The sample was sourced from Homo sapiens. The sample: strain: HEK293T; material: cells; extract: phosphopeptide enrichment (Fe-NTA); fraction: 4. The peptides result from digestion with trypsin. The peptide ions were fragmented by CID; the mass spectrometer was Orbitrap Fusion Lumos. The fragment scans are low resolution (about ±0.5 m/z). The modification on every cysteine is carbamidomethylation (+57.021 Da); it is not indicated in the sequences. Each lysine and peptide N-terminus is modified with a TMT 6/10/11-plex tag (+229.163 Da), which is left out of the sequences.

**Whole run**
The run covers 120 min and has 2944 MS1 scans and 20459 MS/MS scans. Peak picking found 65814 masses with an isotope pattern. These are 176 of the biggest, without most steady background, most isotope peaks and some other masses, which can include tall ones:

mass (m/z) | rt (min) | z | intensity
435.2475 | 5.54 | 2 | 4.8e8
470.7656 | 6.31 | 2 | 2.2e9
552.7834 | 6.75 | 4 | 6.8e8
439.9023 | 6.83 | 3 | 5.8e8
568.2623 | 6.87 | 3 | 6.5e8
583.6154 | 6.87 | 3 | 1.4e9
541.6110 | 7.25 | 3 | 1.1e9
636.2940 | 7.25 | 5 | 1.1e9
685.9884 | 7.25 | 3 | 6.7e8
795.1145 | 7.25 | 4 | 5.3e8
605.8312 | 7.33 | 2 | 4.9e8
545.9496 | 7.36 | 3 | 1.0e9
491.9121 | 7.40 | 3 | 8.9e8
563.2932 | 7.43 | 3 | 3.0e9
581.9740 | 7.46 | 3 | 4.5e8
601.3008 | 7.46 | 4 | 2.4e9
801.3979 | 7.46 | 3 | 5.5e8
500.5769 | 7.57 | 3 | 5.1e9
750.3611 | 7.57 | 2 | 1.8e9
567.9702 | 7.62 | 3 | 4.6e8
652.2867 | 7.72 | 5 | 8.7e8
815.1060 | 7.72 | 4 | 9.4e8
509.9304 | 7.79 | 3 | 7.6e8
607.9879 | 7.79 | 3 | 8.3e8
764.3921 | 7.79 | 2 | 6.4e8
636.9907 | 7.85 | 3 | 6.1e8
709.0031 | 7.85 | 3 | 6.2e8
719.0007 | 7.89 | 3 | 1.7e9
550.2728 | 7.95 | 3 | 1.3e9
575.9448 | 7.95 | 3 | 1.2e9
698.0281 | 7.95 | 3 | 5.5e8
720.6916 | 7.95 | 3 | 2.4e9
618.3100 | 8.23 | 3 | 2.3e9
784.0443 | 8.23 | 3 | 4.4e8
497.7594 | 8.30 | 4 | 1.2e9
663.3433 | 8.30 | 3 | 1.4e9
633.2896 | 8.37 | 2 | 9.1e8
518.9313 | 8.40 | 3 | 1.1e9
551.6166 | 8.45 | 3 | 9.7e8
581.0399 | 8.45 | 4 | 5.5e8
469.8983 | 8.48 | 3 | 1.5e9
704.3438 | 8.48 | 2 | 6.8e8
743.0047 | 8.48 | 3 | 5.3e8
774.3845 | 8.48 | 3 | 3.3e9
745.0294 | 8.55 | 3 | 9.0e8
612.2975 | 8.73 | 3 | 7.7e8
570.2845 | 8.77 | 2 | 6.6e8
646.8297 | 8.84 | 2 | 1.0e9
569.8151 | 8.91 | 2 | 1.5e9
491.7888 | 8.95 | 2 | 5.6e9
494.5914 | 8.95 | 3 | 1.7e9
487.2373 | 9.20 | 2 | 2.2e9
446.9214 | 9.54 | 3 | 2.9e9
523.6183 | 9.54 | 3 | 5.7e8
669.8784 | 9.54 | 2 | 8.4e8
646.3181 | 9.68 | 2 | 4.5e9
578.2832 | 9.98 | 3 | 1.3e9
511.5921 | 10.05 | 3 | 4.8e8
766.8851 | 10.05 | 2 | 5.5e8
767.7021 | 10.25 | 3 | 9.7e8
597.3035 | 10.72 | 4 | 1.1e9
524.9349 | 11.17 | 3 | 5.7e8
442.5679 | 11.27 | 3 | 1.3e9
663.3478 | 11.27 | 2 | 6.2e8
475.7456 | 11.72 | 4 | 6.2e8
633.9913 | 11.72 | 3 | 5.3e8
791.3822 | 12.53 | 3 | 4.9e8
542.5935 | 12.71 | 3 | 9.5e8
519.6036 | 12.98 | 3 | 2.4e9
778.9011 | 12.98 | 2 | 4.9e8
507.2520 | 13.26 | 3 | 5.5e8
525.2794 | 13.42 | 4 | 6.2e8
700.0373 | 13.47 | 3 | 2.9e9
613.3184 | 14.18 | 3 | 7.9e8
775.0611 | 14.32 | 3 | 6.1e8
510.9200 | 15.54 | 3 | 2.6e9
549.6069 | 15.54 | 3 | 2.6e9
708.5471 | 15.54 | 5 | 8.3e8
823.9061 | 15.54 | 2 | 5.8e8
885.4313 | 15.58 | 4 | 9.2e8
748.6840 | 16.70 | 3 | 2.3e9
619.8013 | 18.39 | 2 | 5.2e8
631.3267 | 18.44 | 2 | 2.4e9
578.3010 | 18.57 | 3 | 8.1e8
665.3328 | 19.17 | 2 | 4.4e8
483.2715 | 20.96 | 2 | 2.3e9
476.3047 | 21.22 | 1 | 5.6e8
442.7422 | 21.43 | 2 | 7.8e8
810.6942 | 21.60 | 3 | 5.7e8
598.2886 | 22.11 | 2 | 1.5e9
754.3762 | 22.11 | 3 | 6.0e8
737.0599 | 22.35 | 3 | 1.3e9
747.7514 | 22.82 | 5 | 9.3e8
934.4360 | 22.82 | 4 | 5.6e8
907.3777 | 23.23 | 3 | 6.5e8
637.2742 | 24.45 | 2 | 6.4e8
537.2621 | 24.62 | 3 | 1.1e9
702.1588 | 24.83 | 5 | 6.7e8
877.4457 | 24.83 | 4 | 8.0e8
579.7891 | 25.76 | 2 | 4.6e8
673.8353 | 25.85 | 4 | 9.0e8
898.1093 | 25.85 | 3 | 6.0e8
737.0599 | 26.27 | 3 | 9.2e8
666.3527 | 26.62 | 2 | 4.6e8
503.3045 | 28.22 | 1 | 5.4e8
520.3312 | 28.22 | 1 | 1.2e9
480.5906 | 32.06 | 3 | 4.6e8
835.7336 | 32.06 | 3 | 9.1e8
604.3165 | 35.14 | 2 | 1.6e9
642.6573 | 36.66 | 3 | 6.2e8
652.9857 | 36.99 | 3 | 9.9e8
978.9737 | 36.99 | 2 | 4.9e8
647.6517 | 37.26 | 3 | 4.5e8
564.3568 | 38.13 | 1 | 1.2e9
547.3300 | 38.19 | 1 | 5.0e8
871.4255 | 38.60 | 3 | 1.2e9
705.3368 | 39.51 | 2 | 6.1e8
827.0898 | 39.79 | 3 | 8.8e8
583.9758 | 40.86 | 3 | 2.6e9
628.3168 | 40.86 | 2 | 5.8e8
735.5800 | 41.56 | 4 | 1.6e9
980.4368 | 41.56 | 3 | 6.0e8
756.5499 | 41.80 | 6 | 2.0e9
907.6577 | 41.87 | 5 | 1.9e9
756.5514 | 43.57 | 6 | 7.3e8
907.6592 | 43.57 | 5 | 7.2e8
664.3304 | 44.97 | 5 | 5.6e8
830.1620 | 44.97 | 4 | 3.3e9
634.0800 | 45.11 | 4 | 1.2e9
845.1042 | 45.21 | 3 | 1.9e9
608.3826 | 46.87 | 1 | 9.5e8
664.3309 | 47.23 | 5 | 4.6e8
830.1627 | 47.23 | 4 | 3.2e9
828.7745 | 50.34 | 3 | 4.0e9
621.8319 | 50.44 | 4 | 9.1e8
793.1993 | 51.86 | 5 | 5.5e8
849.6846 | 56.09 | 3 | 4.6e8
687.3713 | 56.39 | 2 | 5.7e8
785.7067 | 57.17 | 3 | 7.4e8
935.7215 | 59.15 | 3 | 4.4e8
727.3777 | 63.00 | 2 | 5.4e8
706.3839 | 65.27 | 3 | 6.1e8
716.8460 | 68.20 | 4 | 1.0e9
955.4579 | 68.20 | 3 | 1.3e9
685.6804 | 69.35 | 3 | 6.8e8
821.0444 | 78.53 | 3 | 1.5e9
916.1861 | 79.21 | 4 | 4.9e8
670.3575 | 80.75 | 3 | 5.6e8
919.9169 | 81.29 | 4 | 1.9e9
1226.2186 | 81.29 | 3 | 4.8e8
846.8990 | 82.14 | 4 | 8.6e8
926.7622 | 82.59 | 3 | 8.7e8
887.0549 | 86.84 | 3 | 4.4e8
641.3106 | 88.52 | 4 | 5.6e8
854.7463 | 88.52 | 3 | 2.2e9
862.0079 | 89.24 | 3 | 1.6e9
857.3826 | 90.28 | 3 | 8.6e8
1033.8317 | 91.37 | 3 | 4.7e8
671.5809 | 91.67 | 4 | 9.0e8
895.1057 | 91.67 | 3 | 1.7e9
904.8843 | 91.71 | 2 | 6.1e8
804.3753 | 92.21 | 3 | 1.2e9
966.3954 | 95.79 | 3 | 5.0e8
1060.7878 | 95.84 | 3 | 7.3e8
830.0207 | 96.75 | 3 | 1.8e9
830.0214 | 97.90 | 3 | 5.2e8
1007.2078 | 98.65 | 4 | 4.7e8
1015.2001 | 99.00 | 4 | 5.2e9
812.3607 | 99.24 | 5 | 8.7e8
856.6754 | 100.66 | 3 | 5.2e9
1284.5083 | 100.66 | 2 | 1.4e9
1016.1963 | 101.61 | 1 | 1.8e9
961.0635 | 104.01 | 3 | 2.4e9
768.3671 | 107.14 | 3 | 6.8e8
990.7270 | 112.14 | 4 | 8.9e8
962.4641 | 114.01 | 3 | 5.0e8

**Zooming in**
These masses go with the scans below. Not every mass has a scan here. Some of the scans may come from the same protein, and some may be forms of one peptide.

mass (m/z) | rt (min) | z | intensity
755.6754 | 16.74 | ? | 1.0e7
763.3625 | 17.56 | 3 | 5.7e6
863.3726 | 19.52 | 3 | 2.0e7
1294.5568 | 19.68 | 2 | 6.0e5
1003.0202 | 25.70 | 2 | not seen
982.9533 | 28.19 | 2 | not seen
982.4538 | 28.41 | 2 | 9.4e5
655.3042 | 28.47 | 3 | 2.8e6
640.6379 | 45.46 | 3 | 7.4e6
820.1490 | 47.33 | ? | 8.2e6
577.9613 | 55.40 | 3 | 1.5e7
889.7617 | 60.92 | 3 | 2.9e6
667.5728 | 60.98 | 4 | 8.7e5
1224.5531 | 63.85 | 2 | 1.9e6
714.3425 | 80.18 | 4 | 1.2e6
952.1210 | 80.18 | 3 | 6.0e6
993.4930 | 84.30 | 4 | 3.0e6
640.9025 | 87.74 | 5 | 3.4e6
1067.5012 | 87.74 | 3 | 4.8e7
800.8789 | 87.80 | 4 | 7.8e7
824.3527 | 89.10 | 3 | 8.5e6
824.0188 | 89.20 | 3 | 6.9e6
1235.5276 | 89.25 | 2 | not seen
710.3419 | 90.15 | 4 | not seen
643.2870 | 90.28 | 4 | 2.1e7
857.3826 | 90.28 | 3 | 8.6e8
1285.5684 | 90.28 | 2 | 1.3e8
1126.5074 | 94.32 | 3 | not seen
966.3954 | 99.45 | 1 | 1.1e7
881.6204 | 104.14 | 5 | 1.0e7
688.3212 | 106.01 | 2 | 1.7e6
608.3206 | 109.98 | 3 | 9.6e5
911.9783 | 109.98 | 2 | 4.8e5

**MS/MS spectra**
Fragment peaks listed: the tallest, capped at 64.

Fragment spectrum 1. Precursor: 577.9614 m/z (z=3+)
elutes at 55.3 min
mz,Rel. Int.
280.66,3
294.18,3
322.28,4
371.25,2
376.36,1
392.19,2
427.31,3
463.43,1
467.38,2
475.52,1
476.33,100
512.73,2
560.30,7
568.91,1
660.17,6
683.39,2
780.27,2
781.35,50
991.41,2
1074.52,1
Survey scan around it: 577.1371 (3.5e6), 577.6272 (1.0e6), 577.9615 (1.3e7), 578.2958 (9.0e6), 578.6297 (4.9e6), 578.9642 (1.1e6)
Candidate: SSS(+79.97)PIPLT(+79.97)PSK
ID confidence: likely, 65%
Close rivals: SS(+79.97)SPIPLT(+79.97)PSK, unlikely, 20%; S(+79.97)SSPIPLT(+79.97)PSK, unlikely, 15%
The peaks do not settle the modification site.
From: MSL complex subunit 3 (MSL3, Q8N5Y2)
What each peak is (first sequence): 280.66 is y3^2, 322.28 is y4-H3PO4^2, 427.31 is y6-H3PO4^2, 467.38 is y6-H2O^2, 476.33 is y6^2, 560.30 is y3, 683.39 is b5-H3PO4, 781.35 is b5, 991.41 is b7, 1074.52 is b8-H3PO4

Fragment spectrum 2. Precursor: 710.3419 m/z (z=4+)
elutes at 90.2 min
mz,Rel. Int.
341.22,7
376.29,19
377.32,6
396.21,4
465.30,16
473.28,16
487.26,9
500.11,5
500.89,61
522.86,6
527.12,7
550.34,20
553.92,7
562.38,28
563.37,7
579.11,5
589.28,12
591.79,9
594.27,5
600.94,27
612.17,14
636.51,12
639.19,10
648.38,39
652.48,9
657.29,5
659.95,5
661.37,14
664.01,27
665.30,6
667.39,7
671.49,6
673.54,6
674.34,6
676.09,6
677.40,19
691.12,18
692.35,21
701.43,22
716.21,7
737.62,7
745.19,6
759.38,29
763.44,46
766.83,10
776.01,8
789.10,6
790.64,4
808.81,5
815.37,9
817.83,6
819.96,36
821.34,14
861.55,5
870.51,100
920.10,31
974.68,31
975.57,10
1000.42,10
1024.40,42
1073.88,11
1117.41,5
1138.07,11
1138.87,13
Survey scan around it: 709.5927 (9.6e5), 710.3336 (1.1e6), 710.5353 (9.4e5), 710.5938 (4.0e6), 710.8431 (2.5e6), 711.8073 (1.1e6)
Candidate: MVEPENAVTITPLRPEDDYS(+79.97)PR
ID confidence: possible, 50%
Close rivals: MVEPENAVTITPLRPEDDY(+79.97)SPR, unlikely, 30%; MVEPENAVTIT(+79.97)PLRPEDDYSPR, unlikely, 10%
The peaks do not settle the modification site.
From: Protein scribble homolog (SCRIB, Q14160)
What each peak is (first sequence): 341.22 is y3-H3PO4, 500.89 is b7^2, 589.28 is b3, 664.01 is y11-H3PO4^2, 763.44 is y12^2, 815.37 is b5, 819.96 is y13^2, 870.51 is y14^2, 920.10 is y15^2, 1000.42 is b7

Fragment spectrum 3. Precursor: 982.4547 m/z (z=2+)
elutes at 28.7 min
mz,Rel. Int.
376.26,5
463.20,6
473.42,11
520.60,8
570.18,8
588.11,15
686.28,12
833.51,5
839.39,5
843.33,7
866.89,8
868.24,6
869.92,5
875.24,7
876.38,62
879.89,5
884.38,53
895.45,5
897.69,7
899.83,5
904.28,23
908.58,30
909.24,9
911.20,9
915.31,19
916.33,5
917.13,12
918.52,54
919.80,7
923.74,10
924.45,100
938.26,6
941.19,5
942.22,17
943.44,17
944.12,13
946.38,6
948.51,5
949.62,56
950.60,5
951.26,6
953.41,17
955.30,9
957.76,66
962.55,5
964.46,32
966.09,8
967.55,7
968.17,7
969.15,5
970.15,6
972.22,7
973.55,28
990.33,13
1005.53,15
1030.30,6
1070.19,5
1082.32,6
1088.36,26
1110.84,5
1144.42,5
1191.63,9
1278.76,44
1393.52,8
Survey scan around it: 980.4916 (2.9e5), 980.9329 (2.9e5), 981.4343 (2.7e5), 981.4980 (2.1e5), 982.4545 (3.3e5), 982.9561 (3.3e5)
Candidate: S(+79.97)SSDSWEPTSAGSK
ID confidence: possible, 45%
Close rivals: SS(+79.97)SDSWEPTSAGSK, unlikely, 30%; SSS(+79.97)DSWEPTSAGSK, unlikely, 20%
The peaks do not settle the modification site.
From: SMC5-SMC6 complex localization factor protein 2 (SLF2, Q8IX21)
What each peak is (first sequence): 376.26 is y1, 463.20 is y2, 686.28 is b4, 876.38 is y7, 973.55 is precursor-H2O^2, 990.33 is b7-H3PO4, 1005.53 is y8, 1088.36 is b7, 1191.63 is y9, 1278.76 is y10

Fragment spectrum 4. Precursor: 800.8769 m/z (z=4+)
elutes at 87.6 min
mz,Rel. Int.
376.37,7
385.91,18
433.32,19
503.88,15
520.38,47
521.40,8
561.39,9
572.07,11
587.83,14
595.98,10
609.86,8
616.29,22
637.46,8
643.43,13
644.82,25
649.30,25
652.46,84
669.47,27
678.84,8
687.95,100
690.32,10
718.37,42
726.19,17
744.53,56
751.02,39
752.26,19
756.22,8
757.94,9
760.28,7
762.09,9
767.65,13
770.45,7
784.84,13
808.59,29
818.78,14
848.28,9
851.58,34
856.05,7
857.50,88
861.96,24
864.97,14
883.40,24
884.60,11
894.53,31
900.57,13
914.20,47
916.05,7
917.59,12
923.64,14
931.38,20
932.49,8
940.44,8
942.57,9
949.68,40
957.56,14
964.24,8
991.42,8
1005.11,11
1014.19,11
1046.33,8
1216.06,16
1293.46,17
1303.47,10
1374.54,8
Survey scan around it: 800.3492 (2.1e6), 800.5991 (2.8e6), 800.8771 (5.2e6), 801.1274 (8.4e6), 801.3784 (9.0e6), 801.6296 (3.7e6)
Candidate: AEGEWEDQEALDYFS(+79.97)DKESGK
ID confidence: confident, 99%
Close rivals: none found
From: Bcl-2-associated transcription factor 1 (BCLAF1, Q9NYF8)
What each peak is: 376.37 is y1, 433.32 is y2, 503.88 is y5^2, 520.38 is y3, 521.40 is y3 iso1, 561.39 is y6^2, 572.07 is y10^3, 595.98 is y7-H3PO4^2, 609.86 is y11^3, 616.29 is b4, 644.82 is y7^2, 649.30 is y4, 652.46 is b9^2, 669.47 is y8-H3PO4^2, 678.84 is b10-H2O^2, 687.95 is b10^2, 718.37 is y8^2, 744.53 is b11^2, 751.02 is y9-H3PO4^2, 808.59 is y10-H3PO4^2, 857.50 is y10^2, 864.97 is y11-H3PO4^2, 883.40 is b13^2, 900.57 is y12-H3PO4^2, 914.20 is y11^2, 931.38 is b6, 932.49 is b6 iso1, 940.44 is y12-H2O^2, 949.68 is y12^2, 991.42 is b15-H3PO4^2, 1005.11 is y13-H2O^2, 1014.19 is y13^2, 1046.33 is b7, 1303.47 is b9, 1374.54 is b10

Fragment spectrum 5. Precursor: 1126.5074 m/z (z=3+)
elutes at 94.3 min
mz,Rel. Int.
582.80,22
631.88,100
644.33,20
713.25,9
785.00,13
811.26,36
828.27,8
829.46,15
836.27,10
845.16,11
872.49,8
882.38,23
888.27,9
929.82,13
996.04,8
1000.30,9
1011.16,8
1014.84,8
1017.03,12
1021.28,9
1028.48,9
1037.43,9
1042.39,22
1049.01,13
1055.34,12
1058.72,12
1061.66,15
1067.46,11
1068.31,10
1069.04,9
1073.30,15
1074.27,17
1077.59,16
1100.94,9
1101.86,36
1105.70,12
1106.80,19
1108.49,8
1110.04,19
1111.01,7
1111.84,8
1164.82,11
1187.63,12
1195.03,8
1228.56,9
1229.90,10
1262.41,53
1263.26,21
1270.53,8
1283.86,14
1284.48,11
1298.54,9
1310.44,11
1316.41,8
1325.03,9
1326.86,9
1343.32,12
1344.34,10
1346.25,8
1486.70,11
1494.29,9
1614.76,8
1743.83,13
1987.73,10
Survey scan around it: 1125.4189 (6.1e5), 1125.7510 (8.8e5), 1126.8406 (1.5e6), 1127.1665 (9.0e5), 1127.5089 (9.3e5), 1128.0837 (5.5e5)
Candidate: LALDGETLGEEEQEDEQPPWAS(+79.97)PSPTSR
ID confidence: likely, 80%
Close rivals: LALDGETLGEEEQEDEQPPWASPS(+79.97)PTSR, unlikely, 10%
The peaks do not settle the modification site.
From: Protein scribble homolog (SCRIB, Q14160)
What each peak is (first sequence): 631.88 is y11^2, 644.33 is y6, 713.25 is y7-H3PO4, 811.26 is y7, 828.27 is b6, 872.49 is b14^2, 882.38 is y8 or y15^2, 1011.16 is y17^2, 1042.39 is b8, 1058.72 is b17^2, 1067.46 is y10-H3PO4, 1228.56 is b10, 1262.41 is y11, 1263.26 is y11 iso1, 1284.48 is b21^2, 1486.70 is b12, 1614.76 is b13, 1743.83 is b14, 1987.73 is b16

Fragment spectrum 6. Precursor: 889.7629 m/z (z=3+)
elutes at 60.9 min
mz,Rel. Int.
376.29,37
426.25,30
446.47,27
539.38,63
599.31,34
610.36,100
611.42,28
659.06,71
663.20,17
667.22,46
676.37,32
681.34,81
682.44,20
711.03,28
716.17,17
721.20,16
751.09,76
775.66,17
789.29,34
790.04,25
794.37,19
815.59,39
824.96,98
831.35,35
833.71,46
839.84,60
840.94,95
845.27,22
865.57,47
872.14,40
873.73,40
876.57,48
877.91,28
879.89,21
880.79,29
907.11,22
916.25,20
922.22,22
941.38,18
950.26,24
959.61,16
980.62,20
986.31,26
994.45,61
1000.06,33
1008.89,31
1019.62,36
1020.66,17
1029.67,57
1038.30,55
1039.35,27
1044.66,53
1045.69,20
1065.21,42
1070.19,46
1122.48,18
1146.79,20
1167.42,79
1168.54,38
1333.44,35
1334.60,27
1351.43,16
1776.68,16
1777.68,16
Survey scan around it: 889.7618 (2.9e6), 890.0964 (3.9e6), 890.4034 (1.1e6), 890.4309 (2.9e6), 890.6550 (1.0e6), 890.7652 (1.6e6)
Candidate: HYS(+79.97)PEDEPSPEAQPIAAYK
ID confidence: probable, 90%
Close rivals: HYSPEDEPS(+79.97)PEAQPIAAYK, unlikely, 10%
The peaks do not settle the modification site.
From: Uncharacterized protein FLJ45252 (Q6ZSR9)
What each peak is (first sequence): 376.29 is y1, 446.47 is y6^2, 539.38 is y2, 599.31 is b3-H3PO4, 610.36 is y3, 611.42 is y3 iso1, 659.06 is y10^2, 667.22 is b9-H2O^2, 676.37 is b9^2, 681.34 is y4, 682.44 is y4 iso1, 751.09 is y12^2, 789.29 is b11^2, 794.37 is b4, 815.59 is y13^2, 824.96 is b12^2, 839.84 is b13-H3PO4^2, 879.89 is b13-H2O^2, 980.62 is b16-H3PO4^2, 986.31 is y16^2, 1019.62 is y7, 1020.66 is y7 iso1, 1029.67 is b16^2, 1038.30 is b6, 1039.35 is b6 iso1, 1065.21 is b17^2, 1146.79 is b18^2, 1167.42 is b7, 1168.54 is b7 iso1, 1351.43 is b9, 1776.68 is b13, 1777.68 is b13 iso1

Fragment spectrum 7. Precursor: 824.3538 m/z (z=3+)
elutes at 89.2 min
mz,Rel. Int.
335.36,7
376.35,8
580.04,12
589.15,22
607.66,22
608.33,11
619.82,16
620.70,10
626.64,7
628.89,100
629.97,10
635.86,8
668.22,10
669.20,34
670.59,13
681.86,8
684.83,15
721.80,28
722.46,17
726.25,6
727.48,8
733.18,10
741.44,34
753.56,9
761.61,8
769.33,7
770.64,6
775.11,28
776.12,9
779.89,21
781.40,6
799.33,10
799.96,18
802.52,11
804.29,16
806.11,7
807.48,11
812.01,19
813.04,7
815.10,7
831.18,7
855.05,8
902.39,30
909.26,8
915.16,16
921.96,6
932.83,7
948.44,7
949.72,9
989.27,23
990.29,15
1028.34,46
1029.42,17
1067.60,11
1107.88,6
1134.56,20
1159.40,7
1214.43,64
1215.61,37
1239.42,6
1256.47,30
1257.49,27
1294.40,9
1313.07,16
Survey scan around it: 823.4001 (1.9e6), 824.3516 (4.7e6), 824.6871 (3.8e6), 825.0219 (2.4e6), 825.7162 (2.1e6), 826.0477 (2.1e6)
Candidate: SS(+79.97)ATSGDIWPGLSAYDNS(+79.97)PR as its M+1 isotope
ID confidence: unlikely, 30%
Close rivals: SSATS(+79.97)GDIWPGLSAYDNS(+79.97)PR as its M+1 isotope, unlikely, 25%; S(+79.97)SATSGDIWPGLSAYDNS(+79.97)PR as its M+1 isotope, unlikely, 25%; SSAT(+79.97)SGDIWPGLSAYDNS(+79.97)PR as its M+1 isotope, unlikely, 15%
The peaks do not settle the modification site.
From: Bcl-2-associated transcription factor 1 (BCLAF1, Q9NYF8)
What each peak is (first sequence): 580.04 is y10^2 or y11-H3PO4^2, 607.66 is b9^2 or b10-H3PO4^2, 619.82 is y11-H2O^2, 628.89 is y11^2, 635.86 is b11-H3PO4^2, 668.22 is y5, 684.83 is b11^2, 721.80 is y12^2, 726.25 is b5-NH3, 733.18 is y6-H3PO4, 741.44 is b12^2, 769.33 is y13-H2O^2, 804.29 is y7-H3PO4, 831.18 is y6, 902.39 is y7 or b15^2, 909.26 is y17-H3PO4^2, 915.16 is b7, 989.27 is y8, 990.29 is y8 iso1, 1028.34 is b8, 1029.42 is b8 iso1, 1159.40 is y10, 1214.43 is b9, 1215.61 is b9 iso1, 1239.42 is y11-NH3, 1256.47 is y11, 1257.49 is y11 iso1

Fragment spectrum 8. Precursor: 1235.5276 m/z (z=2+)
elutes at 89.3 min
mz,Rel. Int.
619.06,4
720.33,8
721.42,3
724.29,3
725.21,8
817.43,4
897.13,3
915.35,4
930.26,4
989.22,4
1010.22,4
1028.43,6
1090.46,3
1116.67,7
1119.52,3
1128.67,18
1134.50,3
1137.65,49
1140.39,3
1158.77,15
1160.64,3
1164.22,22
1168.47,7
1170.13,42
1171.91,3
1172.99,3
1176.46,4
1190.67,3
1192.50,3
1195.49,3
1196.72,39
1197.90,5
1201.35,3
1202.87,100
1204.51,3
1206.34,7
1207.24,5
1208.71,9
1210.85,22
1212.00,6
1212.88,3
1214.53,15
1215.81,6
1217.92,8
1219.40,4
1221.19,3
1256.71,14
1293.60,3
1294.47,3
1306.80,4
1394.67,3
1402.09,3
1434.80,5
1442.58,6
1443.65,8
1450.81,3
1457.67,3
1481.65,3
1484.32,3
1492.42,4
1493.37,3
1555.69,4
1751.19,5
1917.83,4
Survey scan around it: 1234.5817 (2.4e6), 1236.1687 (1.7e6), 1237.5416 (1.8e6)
Candidate: SS(+79.97)ATSGDIWPGLSAYDNS(+79.97)PR
ID confidence: unlikely, 25%
Close rivals: S(+79.97)SATSGDIWPGLSAYDNS(+79.97)PR, unlikely, 25%; SSATS(+79.97)GDIWPGLSAYDNS(+79.97)PR, unlikely, 20%; SSAT(+79.97)SGDIWPGLSAYDNS(+79.97)PR, unlikely, 10%; other, unlikely, 20%
The peaks do not settle the modification site.
From: Bcl-2-associated transcription factor 1 (BCLAF1, Q9NYF8)
What each peak is (first sequence): 725.21 is b5-H2O, 817.43 is b7-H3PO4, 915.35 is b7, 989.22 is y8, 1028.43 is b8, 1116.67 is b9-H3PO4, 1158.77 is y11-H3PO4, 1196.72 is b9-H2O, 1197.90 is b9-H2O iso1, 1214.53 is b9, 1256.71 is y11, 1293.60 is b10-H2O, 1294.47 is b10-H2O iso1, 1442.58 is y12, 1457.67 is y13-H3PO4, 1481.65 is b12, 1555.69 is y13, 1917.83 is b16

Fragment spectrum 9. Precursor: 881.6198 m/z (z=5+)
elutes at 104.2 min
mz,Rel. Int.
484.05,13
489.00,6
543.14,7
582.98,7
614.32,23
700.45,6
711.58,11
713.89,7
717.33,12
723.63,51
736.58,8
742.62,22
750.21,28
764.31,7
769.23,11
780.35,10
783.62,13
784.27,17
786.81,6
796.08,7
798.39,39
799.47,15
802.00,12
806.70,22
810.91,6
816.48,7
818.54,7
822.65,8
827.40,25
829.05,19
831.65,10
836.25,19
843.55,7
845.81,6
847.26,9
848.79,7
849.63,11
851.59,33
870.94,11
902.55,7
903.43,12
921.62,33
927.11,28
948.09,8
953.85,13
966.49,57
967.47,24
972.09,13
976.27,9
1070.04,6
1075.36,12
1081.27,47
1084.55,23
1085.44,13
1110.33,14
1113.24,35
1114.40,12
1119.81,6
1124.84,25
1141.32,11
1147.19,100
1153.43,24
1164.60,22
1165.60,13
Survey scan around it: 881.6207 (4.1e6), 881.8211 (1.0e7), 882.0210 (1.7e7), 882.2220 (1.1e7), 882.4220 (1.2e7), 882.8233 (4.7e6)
Candidate: LAEAPSPAPTPS(+79.97)PTPVEDLGPQTSTSPGRLS(+79.97)PDFAEELR
ID confidence: possible, 60%
Close rivals: LAEAPSPAPTPSPT(+79.97)PVEDLGPQTSTSPGRLS(+79.97)PDFAEELR, unlikely, 25%; other, unlikely, 15%
The peaks do not settle the modification site.
From: a variant or close relative of Protein scribble homolog (SCRIB, Q14160)
What each peak is (first sequence): 543.14 is b3, 614.32 is b4, 723.63 is y19^3, 742.62 is y20^3, 764.31 is y6, 780.35 is b6-H2O or y21^3, 798.39 is b6, 799.47 is b6 iso1, 827.40 is y14^2, 921.62 is y16^2, 966.49 is b8, 967.47 is b8 iso1, 972.09 is y17^2, 976.27 is y8, 1070.04 is b20-H3PO4^2, 1081.27 is y29^3 or b19-H2O^2, 1084.55 is y19^2, 1113.24 is y20^2, 1147.19 is y31^3, 1164.60 is b10, 1165.60 is b10 iso1

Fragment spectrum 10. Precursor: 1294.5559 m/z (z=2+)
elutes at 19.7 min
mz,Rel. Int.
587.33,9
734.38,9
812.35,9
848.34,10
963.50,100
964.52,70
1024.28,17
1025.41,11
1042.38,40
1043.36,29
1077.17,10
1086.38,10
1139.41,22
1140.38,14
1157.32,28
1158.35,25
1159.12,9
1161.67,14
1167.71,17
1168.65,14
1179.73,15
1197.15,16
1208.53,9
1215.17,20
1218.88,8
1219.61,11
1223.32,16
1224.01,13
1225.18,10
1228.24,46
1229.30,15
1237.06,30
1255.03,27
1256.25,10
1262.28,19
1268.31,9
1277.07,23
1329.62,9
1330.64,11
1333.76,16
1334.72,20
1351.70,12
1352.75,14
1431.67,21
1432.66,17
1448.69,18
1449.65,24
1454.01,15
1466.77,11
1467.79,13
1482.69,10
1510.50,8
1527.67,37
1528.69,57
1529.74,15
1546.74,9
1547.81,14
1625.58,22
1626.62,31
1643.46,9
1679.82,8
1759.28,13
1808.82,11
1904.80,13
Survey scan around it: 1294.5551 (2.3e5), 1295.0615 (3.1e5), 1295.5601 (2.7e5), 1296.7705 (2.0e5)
Candidate: KFNDS(+79.97)EGDDTEETEDYR
ID confidence: confident, 98%
Close rivals: none found
From: Bcl-2-associated transcription factor 1 (BCLAF1, Q9NYF8)
What each peak is: 587.33 is b1, 734.38 is b2, 812.35 is y6, 848.34 is b3, 963.50 is b4, 964.52 is b4 iso1, 1024.28 is y8-H2O, 1025.41 is y8-H2O iso1, 1042.38 is y8, 1043.36 is y8 iso1, 1077.17 is b15-H3PO4^2, 1139.41 is y9-H2O, 1140.38 is y9-H2O iso1, 1157.32 is y9, 1158.35 is y9 iso1, 1161.67 is b6-H3PO4, 1329.62 is y11, 1333.76 is b8-H3PO4, 1431.67 is b8, 1432.66 is b8 iso1, 1448.69 is b9-H3PO4, 1527.67 is y13-H3PO4, 1528.69 is b9-H2O, 1529.74 is b9-H2O iso1, 1546.74 is b9, 1625.58 is y13

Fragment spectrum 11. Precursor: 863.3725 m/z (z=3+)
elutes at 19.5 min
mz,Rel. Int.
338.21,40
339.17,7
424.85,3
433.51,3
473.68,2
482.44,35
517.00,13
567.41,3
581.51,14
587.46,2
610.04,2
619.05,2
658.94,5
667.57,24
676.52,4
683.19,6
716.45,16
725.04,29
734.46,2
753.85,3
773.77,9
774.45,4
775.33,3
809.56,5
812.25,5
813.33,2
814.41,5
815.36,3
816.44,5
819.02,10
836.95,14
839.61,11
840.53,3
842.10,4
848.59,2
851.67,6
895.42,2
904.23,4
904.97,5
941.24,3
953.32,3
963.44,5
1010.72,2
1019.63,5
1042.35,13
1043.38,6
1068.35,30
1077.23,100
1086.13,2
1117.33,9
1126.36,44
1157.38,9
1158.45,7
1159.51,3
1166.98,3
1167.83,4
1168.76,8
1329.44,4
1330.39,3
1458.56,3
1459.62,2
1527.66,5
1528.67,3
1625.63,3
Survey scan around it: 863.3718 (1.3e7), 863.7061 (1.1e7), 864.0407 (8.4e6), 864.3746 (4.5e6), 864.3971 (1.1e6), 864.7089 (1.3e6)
Same neutral mass as scan 10, at another charge and at about the same time. The peaks in common include that scan's b2, b3, b4, y6, y8, y9, y11 and y13.
Candidate: KFNDS(+79.97)EGDDTEETEDYR
ID confidence: confident, 99%
Close rivals: none found
From: Bcl-2-associated transcription factor 1 (BCLAF1, Q9NYF8)
What each peak is: 338.21 is y2, 424.85 is b3^2, 482.44 is b4^2, 517.00 is b5-H3PO4^2, 581.51 is b6-H3PO4^2, 587.46 is b1, 610.04 is b7-H3PO4^2, 658.94 is b7^2, 667.57 is b8-H3PO4^2, 683.19 is y5, 716.45 is b8^2 or b2-H2O, 725.04 is b9-H3PO4^2, 734.46 is b2, 773.77 is b9^2, 812.25 is y6, 839.61 is b11-H3PO4^2, 848.59 is b3, 904.23 is b12-H3PO4^2, 941.24 is y7, 953.32 is b12^2, 963.44 is b4, 1019.63 is b14-H3PO4^2, 1042.35 is y8, 1043.38 is y8 iso1, 1068.35 is b14^2, 1077.23 is b15-H3PO4^2, 1117.33 is b15-H2O^2 or b15-NH3^2, 1126.36 is b15^2, 1157.38 is y9, 1329.44 is y11, 1330.39 is y11 iso1, 1458.56 is y12, 1459.62 is y12 iso1, 1625.63 is y13

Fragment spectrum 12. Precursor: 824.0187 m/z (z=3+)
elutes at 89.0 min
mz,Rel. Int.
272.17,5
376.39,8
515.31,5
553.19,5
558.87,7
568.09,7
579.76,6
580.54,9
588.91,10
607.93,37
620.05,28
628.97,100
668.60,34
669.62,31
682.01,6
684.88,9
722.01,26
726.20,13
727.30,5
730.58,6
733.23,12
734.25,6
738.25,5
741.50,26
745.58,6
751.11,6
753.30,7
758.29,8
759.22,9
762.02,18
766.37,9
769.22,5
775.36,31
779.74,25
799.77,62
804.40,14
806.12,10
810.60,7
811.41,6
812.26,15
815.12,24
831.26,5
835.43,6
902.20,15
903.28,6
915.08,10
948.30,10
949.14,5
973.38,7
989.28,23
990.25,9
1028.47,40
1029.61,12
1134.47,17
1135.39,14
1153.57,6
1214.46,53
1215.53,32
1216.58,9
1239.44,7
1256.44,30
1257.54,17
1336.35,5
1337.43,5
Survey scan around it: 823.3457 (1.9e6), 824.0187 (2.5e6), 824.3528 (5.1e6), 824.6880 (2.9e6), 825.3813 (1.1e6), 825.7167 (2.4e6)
Candidate: S(+79.97)SATSGDIWPGLSAYDNS(+79.97)PR
ID confidence: unlikely, 30%
Close rivals: SSATS(+79.97)GDIWPGLSAYDNS(+79.97)PR, unlikely, 25%; SS(+79.97)ATSGDIWPGLSAYDNS(+79.97)PR, unlikely, 25%; SSAT(+79.97)SGDIWPGLSAYDNS(+79.97)PR, unlikely, 20%
The peaks do not settle the modification site.
From: Bcl-2-associated transcription factor 1 (BCLAF1, Q9NYF8)
What each peak is (first sequence): 272.17 is y2, 553.19 is y4, 579.76 is y11-H3PO4^2, 580.54 is y10^2, 628.97 is y11^2, 684.88 is b11^2, 722.01 is y12^2, 726.20 is b5-NH3, 727.30 is b5-NH3 iso1, 733.23 is y6-H3PO4, 734.25 is y6-H3PO4 iso1, 741.50 is b12^2, 804.40 is y7-H3PO4, 831.26 is y6, 902.20 is y7, 903.28 is y7 iso1, 989.28 is y8, 990.25 is y8 iso1, 1028.47 is b8, 1029.61 is b8 iso1, 1214.46 is b9, 1215.53 is b9 iso1, 1239.44 is y11-NH3, 1256.44 is y11, 1257.54 is y11 iso1

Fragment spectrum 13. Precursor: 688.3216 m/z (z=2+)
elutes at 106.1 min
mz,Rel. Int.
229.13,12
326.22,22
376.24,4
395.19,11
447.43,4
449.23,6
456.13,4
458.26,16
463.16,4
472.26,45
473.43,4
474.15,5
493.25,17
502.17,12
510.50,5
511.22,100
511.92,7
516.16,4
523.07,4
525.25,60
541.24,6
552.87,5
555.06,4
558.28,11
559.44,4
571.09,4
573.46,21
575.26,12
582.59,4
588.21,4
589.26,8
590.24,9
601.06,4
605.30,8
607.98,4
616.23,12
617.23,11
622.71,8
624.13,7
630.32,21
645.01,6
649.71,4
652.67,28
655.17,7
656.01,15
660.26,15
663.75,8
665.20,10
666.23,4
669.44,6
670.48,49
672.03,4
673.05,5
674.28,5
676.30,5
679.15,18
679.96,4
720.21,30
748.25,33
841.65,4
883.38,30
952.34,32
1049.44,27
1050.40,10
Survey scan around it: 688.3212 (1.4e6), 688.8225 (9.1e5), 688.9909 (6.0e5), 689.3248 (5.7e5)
Candidate: DLFDYS(+79.97)PPL
ID confidence: confident, 99%
Close rivals: none found
From: Bcl-2-associated transcription factor 1 (BCLAF1, Q9NYF8)
What each peak is: 229.13 is y2, 326.22 is y3, 395.19 is y4-H3PO4, 458.26 is b2, 493.25 is y4, 558.28 is y5-H3PO4, 559.44 is y5-H3PO4 iso1, 605.30 is b3, 679.15 is precursor-H2O^2, 720.21 is b4, 883.38 is b5, 952.34 is b6-H3PO4, 1049.44 is b7-H3PO4

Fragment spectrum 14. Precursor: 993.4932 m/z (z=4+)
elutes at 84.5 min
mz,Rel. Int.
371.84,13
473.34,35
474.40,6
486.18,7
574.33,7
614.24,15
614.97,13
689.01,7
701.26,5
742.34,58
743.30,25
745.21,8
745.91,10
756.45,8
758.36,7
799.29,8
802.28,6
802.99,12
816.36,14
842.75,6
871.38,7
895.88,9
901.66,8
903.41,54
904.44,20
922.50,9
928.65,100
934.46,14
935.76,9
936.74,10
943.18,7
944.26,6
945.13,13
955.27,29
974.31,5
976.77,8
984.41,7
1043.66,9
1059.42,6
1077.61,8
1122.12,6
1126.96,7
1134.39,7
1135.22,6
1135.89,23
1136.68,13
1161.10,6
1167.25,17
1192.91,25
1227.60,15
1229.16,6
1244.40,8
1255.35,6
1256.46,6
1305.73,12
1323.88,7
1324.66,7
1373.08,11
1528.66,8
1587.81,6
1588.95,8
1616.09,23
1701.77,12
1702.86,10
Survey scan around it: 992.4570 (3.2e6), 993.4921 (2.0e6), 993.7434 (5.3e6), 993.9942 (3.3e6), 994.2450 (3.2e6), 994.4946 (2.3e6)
Candidate: SQEELSPS(+79.97)PPLLNPSTPQSTESQPTTGEPATPK
ID confidence: likely, 80%
Close rivals: SQEELS(+79.97)PSPPLLNPSTPQSTESQPTTGEPATPK, unlikely, 10%
The peaks do not settle the modification site.
From: MSL complex subunit 3 (MSL3, Q8N5Y2)
What each peak is (first sequence): 371.84 is y5^2, 473.34 is y2, 474.40 is y2 iso1, 614.24 is y10^2, 742.34 is y5, 743.30 is y5 iso1, 799.29 is b5-NH3, 816.36 is b5, 871.38 is y6, 903.41 is b6, 904.44 is b6 iso1, 928.65 is y7, 945.13 is b16-H3PO4^2, 1043.66 is y18^2, 1135.89 is y20^2, 1192.91 is y21^2, 1227.60 is y10, 1305.73 is y23^2, 1323.88 is b23-H3PO4^2, 1373.08 is b23^2, 1587.81 is b12, 1701.77 is b13, 1702.86 is b13 iso1

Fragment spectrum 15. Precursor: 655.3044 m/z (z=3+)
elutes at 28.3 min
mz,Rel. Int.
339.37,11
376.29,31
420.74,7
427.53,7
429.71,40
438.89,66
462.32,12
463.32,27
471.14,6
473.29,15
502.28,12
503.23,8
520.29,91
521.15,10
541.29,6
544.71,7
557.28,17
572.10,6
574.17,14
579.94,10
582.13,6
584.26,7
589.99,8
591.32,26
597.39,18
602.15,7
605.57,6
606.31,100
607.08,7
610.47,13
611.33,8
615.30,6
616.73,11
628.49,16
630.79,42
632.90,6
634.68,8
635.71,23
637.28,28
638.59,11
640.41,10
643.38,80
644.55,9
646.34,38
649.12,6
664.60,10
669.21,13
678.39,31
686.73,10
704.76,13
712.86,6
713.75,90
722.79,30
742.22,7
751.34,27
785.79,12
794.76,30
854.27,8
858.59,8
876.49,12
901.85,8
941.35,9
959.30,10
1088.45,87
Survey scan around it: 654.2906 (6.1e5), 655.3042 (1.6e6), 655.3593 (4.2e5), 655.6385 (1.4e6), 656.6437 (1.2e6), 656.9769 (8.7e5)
Candidate: SSSDS(+79.97)WEPTSAGSK
ID confidence: possible, 55%
Close rivals: SS(+79.97)SDSWEPTSAGSK, unlikely, 20%; SSS(+79.97)DSWEPTSAGSK, unlikely, 15%; S(+79.97)SSDSWEPTSAGSK, unlikely, 10%
The peaks do not settle the modification site.
From: SMC5-SMC6 complex localization factor protein 2 (SLF2, Q8IX21)
What each peak is (first sequence): 376.29 is y1, 438.89 is y7^2, 463.32 is y2, 473.29 is b3-H2O, 502.28 is y3-H2O, 520.29 is y3, 521.15 is y3 iso1, 584.26 is b8-H2O^2, 591.32 is y4, 606.31 is b4, 630.79 is y10-H3PO4^2, 638.59 is b10-H3PO4^2, 678.39 is y5, 713.75 is b11-H2O^2, 722.79 is b11^2, 751.34 is b12^2, 785.79 is b13-H2O^2, 794.76 is b13^2, 876.49 is y7, 941.35 is b6-H2O, 959.30 is b6, 1088.45 is b7

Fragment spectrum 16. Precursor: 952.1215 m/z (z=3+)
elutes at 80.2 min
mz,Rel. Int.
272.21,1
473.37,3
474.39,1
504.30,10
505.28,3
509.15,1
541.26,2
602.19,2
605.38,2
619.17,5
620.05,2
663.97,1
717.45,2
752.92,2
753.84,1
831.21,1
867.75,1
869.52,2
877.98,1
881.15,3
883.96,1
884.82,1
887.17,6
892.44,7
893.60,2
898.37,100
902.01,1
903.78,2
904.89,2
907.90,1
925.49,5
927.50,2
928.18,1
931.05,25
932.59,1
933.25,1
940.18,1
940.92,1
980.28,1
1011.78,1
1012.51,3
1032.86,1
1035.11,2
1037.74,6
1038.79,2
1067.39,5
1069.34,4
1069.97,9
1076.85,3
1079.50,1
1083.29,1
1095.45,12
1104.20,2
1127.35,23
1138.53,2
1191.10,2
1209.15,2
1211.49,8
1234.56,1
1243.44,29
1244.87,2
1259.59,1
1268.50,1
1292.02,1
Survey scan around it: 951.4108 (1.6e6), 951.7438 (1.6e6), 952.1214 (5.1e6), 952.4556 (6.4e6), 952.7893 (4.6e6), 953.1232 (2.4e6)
Candidate: M(+15.99)VEPENAVTITPLRPEDDYS(+79.97)PR
ID confidence: probable, 90%
Close rivals: none found
From: Protein scribble homolog (SCRIB, Q14160)
What each peak is: 473.37 is b6^2, 504.30 is y4-H3PO4, 505.28 is y4-H3PO4 iso1, 619.17 is y5-H3PO4, 620.05 is y5-H3PO4 iso1, 927.50 is b6-H2O, 1069.97 is b17^2, 1127.35 is b18^2, 1243.44 is b20-H3PO4^2

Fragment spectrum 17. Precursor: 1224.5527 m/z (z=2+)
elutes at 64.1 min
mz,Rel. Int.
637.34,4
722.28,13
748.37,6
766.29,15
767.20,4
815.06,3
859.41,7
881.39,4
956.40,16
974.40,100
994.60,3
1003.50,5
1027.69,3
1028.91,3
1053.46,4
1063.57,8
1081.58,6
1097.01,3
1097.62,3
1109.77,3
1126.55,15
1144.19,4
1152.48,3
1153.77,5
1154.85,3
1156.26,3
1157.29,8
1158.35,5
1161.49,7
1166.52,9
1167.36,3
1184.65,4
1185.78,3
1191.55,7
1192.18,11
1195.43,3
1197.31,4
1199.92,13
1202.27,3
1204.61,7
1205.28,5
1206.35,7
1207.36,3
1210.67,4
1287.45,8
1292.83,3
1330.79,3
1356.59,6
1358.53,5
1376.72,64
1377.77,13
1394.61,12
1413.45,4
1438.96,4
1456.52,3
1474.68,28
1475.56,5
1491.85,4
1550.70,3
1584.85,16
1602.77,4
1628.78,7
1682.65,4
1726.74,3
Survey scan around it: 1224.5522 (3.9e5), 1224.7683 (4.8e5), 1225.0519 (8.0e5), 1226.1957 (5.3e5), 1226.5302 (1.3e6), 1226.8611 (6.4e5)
Candidate: DTFEHDPSES(+79.97)IDEFNK
ID confidence: possible, 60%
Close rivals: DTFEHDPS(+79.97)ESIDEFNK, possible, 40%
The peaks do not settle the modification site.
From: Bcl-2-associated transcription factor 1 (BCLAF1, Q9NYF8)
What each peak is (first sequence): 637.34 is y3, 722.28 is b4, 748.37 is y4-H2O, 766.29 is y4, 767.20 is y4 iso1, 859.41 is b5, 881.39 is y5, 956.40 is b6-H2O, 974.40 is b6, 994.60 is y6, 1003.50 is y15-H3PO4^2, 1053.46 is b7-H2O, 1063.57 is y7-H3PO4, 1161.49 is y7, 1287.45 is b9, 1356.59 is b10-H3PO4, 1376.72 is y10-H3PO4, 1377.77 is y10-H3PO4 iso1, 1456.52 is y10-H2O, 1474.68 is y10, 1475.56 is y10 iso1, 1628.78 is y12-H3PO4, 1682.65 is b12, 1726.74 is y12

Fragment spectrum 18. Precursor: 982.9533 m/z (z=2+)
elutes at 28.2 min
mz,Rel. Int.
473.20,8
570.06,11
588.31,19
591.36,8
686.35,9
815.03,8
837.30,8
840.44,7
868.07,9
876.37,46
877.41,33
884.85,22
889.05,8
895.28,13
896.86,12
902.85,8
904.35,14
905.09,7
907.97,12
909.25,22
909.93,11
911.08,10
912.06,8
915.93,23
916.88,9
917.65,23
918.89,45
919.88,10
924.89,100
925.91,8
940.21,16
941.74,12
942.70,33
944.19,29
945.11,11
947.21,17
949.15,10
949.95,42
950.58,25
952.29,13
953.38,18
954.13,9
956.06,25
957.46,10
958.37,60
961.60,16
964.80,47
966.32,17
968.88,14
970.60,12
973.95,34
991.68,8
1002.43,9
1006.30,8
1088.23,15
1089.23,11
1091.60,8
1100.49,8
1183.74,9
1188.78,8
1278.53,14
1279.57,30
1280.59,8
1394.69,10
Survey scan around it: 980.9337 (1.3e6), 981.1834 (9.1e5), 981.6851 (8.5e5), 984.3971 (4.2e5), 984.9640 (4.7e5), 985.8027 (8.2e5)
Candidate: S(+79.97)SSDSWEPTSAGSK as its M+1 isotope
ID confidence: unlikely, 20%
Close rivals: SS(+79.97)SDSWEPTSAGSK as its M+1 isotope, unlikely, 20%; SSS(+79.97)DSWEPTSAGSK as its M+1 isotope, unlikely, 20%; other, possible, 40%
The peaks do not settle the modification site.
From: SMC5-SMC6 complex localization factor protein 2 (SLF2, Q8IX21), if the peptide is right
What each peak is (first sequence): 473.20 is b3-H3PO4, 588.31 is b4-H3PO4, 591.36 is y4, 686.35 is b4, 876.37 is y7, 877.41 is y7 iso1, 1088.23 is b7, 1089.23 is b7 iso1, 1278.53 is y10

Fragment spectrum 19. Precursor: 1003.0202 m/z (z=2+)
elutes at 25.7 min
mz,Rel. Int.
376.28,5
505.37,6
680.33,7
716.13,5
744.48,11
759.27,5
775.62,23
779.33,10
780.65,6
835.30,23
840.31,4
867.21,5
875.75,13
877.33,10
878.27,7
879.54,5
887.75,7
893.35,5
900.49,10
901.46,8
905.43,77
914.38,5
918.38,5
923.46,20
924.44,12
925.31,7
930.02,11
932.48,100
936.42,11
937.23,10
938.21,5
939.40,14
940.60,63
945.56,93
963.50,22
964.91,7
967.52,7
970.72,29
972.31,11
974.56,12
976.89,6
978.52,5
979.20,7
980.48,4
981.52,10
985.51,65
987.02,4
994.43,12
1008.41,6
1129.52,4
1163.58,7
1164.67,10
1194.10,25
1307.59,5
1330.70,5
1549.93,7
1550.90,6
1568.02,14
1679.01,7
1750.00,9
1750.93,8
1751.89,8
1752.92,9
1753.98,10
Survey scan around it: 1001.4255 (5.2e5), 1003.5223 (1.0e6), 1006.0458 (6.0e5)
Candidate: ETGYVVERPS(+79.97)TTK
ID confidence: unlikely, 35%
Close rivals: ETGYVVERPSTT(+79.97)K, unlikely, 30%; ETGYVVERPST(+79.97)TK, unlikely, 20%
The peaks do not settle the modification site.
From: Bcl-2-associated transcription factor 1 (BCLAF1, Q9NYF8)
What each peak is (first sequence): 376.28 is y1, 680.33 is b4, 716.13 is b11-H3PO4^2, 744.48 is y5-H3PO4, 779.33 is b5, 900.49 is y6-H3PO4, 980.48 is y6-H2O, 981.52 is y6-NH3, 1163.58 is b8, 1307.59 is y9-H2O

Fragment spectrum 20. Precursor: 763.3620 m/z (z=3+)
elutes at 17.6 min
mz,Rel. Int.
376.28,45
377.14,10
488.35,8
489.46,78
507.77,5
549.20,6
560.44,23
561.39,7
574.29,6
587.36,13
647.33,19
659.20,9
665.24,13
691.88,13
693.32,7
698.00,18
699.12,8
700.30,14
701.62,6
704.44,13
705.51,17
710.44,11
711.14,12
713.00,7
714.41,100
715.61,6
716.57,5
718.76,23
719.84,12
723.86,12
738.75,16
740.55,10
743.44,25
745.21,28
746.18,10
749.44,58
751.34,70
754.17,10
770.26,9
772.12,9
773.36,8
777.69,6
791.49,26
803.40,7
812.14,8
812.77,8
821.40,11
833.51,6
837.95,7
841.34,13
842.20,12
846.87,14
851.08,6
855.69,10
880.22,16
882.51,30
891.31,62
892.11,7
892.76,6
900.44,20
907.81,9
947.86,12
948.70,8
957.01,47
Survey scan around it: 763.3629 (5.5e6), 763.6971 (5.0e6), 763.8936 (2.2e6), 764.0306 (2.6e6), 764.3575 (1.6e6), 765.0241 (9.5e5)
Candidate: APS(+79.97)EGESSGNSNAGSSALK
ID confidence: possible, 50%
Close rivals: APSEGES(+79.97)SGNSNAGSSALK, unlikely, 10%; APSEGESSGNS(+79.97)NAGSSALK, unlikely, 10%; APSEGESS(+79.97)GNSNAGSSALK, unlikely, 10%
The peaks do not settle the modification site.
From: SMC5-SMC6 complex localization factor protein 2 (SLF2, Q8IX21)
What each peak is (first sequence): 376.28 is y1, 377.14 is y1 iso1, 489.46 is y2, 560.44 is y3, 561.39 is y3 iso1, 647.33 is y4, 700.30 is b13-H3PO4^2, 749.44 is b13^2, 751.34 is b5, 791.49 is y6, 821.40 is b15^2, 891.31 is b17-H2O^2, 900.44 is b17^2, 957.01 is b18^2

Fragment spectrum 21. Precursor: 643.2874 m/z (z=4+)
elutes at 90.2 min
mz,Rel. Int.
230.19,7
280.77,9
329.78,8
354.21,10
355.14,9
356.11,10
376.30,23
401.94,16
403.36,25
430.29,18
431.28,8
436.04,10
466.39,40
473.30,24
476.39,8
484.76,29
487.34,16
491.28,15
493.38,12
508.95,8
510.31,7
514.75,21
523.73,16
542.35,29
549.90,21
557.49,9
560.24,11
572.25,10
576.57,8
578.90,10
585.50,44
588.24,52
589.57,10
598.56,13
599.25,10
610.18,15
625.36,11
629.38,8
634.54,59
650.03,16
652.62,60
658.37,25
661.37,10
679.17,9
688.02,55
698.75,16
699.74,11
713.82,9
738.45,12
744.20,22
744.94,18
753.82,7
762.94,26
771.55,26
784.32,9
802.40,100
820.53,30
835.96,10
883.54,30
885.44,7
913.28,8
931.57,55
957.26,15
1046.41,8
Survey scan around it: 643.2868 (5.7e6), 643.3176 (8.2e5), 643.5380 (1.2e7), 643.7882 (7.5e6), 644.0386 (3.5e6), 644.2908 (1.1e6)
Compared with scan 4, the neutral mass is about 630.36 Da lighter. Shared peaks include scan 4's b6, b9^2, b10^2, b13^2 and y1. Shifted by that mass, divided by the ion's charge: that scan's y7^2 to 329.78 (y3^2 here), y8^2 to 403.36 (y4^2 here), y10^2 to 542.35 (y6^2 here), y12^2 to 634.54 (y8^2 here).
Candidate: AEGEWEDQEALDYFS(+79.97)DK
ID confidence: confident, 99%
Close rivals: none found
From: Bcl-2-associated transcription factor 1 (BCLAF1, Q9NYF8)
What each peak is: 329.78 is y3^2, 376.30 is y1, 403.36 is y4^2, 430.29 is b2, 466.39 is b6^2, 473.30 is y2-H2O, 484.76 is y5^2, 487.34 is b3, 491.28 is y2, 542.35 is y6^2, 578.90 is b8-H2O^2, 585.50 is y8-H3PO4^2, 588.24 is b8^2, 634.54 is y8^2, 650.03 is y9-H3PO4^2, 652.62 is b9^2, 658.37 is y3, 688.02 is b10^2, 753.82 is y10-H2O^2, 762.94 is y10^2, 771.55 is y11-H3PO4^2, 802.40 is b5, 820.53 is y11^2, 835.96 is y12-H3PO4^2, 883.54 is b13^2, 931.57 is b6, 957.26 is b14^2

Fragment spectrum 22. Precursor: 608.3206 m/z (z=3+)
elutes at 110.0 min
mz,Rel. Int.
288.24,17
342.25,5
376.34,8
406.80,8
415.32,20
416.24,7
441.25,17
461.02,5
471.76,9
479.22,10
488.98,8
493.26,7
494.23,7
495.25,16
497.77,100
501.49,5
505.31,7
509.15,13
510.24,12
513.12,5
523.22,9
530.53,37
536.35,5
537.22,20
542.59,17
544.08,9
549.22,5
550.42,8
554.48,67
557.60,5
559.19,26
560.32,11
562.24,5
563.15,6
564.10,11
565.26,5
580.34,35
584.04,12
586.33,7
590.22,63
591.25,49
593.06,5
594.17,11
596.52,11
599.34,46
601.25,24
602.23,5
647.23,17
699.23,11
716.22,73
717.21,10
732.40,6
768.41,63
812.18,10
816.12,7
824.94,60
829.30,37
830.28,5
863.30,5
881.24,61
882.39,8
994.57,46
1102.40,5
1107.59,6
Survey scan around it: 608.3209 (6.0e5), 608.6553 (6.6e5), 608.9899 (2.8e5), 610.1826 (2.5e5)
Candidate: S(+79.97)LEELLLDANQLR
ID confidence: confident, 99%
Close rivals: none found
From: Protein scribble homolog (SCRIB, Q14160) (or a close relative)
What each peak is: 288.24 is y2, 415.32 is y7^2, 471.76 is y8^2, 488.98 is b6-H2O^2, 497.77 is b6^2, 505.31 is b7-H3PO4^2, 530.53 is y4, 554.48 is b7^2, 563.15 is b8-H3PO4^2, 593.06 is y10^2, 601.25 is y5, 602.23 is y5 iso1, 647.23 is b9^2, 716.22 is y6, 717.21 is y6 iso1, 768.41 is b4 or b11^2, 816.12 is b12-H2O^2, 824.94 is b12^2, 829.30 is y7, 830.28 is y7 iso1, 881.24 is b5, 882.39 is b5 iso1, 994.57 is b6, 1107.59 is b7

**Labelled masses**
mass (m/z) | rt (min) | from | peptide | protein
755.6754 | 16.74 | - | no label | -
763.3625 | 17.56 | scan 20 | APS(+79.97)EGESSGNSNAGSSALK (site uncertain) | SLF2
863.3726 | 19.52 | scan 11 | KFNDS(+79.97)EGDDTEETEDYR | BCLAF1
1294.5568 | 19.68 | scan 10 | KFNDS(+79.97)EGDDTEETEDYR | BCLAF1
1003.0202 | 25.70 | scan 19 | ETGYVVERPS(+79.97)TTK (site uncertain) | BCLAF1
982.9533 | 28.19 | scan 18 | S(+79.97)SSDSWEPTSAGSK as its M+1 isotope (only a guess) | SLF2, if the peptide is right
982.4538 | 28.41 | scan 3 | S(+79.97)SSDSWEPTSAGSK (site uncertain) | SLF2
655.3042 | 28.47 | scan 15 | SSSDS(+79.97)WEPTSAGSK (site uncertain) | SLF2
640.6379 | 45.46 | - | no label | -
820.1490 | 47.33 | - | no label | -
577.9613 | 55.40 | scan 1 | SSS(+79.97)PIPLT(+79.97)PSK (site uncertain) | MSL3
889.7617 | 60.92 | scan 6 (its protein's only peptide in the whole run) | HYS(+79.97)PEDEPSPEAQPIAAYK (site uncertain) | Uncharacterized protein FLJ45252 (Q6ZSR9) (rests on one peptide)
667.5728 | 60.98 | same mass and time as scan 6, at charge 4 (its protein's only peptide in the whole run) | HYS(+79.97)PEDEPSPEAQPIAAYK (site uncertain) | Uncharacterized protein FLJ45252 (Q6ZSR9) (rests on one peptide)
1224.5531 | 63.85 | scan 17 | DTFEHDPSES(+79.97)IDEFNK (site uncertain) | BCLAF1
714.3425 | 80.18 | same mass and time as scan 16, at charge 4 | M(+15.99)VEPENAVTITPLRPEDDYS(+79.97)PR | SCRIB
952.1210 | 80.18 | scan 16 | M(+15.99)VEPENAVTITPLRPEDDYS(+79.97)PR | SCRIB
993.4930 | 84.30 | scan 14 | SQEELSPS(+79.97)PPLLNPSTPQSTESQPTTGEPATPK (site uncertain) | MSL3
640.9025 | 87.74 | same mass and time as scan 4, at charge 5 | AEGEWEDQEALDYFS(+79.97)DKESGK | BCLAF1
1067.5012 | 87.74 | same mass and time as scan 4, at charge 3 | AEGEWEDQEALDYFS(+79.97)DKESGK | BCLAF1
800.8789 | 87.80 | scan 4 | AEGEWEDQEALDYFS(+79.97)DKESGK | BCLAF1
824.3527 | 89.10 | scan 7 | SS(+79.97)ATSGDIWPGLSAYDNS(+79.97)PR as its M+1 isotope (site uncertain) | BCLAF1
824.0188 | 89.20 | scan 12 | S(+79.97)SATSGDIWPGLSAYDNS(+79.97)PR (site uncertain) | BCLAF1
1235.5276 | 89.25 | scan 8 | SS(+79.97)ATSGDIWPGLSAYDNS(+79.97)PR (site uncertain) | BCLAF1
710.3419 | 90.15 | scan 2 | MVEPENAVTITPLRPEDDYS(+79.97)PR (site uncertain) | SCRIB
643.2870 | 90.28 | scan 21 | AEGEWEDQEALDYFS(+79.97)DK | BCLAF1
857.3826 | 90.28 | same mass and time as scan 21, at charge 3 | AEGEWEDQEALDYFS(+79.97)DK | BCLAF1
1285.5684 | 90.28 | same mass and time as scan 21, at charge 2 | AEGEWEDQEALDYFS(+79.97)DK | BCLAF1
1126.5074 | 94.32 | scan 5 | LALDGETLGEEEQEDEQPPWAS(+79.97)PSPTSR (site uncertain) | SCRIB
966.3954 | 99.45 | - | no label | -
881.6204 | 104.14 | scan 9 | LAEAPSPAPTPS(+79.97)PTPVEDLGPQTSTSPGRLS(+79.97)PDFAEELR (site uncertain) | a variant or close relative of SCRIB
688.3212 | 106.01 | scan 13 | DLFDYS(+79.97)PPL | BCLAF1
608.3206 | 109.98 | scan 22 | S(+79.97)LEELLLDANQLR | SCRIB (or a close relative)
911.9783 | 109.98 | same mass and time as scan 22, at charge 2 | S(+79.97)LEELLLDANQLR | SCRIB (or a close relative)

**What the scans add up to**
- Scans 1 and 14: 2 peptides of MSL complex subunit 3 (MSL3, Q8N5Y2). These scans cover residues 304-336 and 398-408 of its 521 residues.
- Scans 2, 5, 9, 16 and 22: 4 peptides of Protein scribble homolog (SCRIB, Q14160) or of its close relatives.
- Scans 3, 15 and 20: 2 peptides of SMC5-SMC6 complex localization factor protein 2 (SLF2, Q8IX21). These scans cover residues 315-328 and 576-594 of its 1173 residues. Scan 18 may belong here too.
- Scans 4, 7, 8, 10, 11, 12, 13, 17, 19 and 21: 7 peptides of Bcl-2-associated transcription factor 1 (BCLAF1, Q9NYF8). These scans cover residues 189-224, 371-391, 393-409, 463-475 and 507-515 of its 920 residues.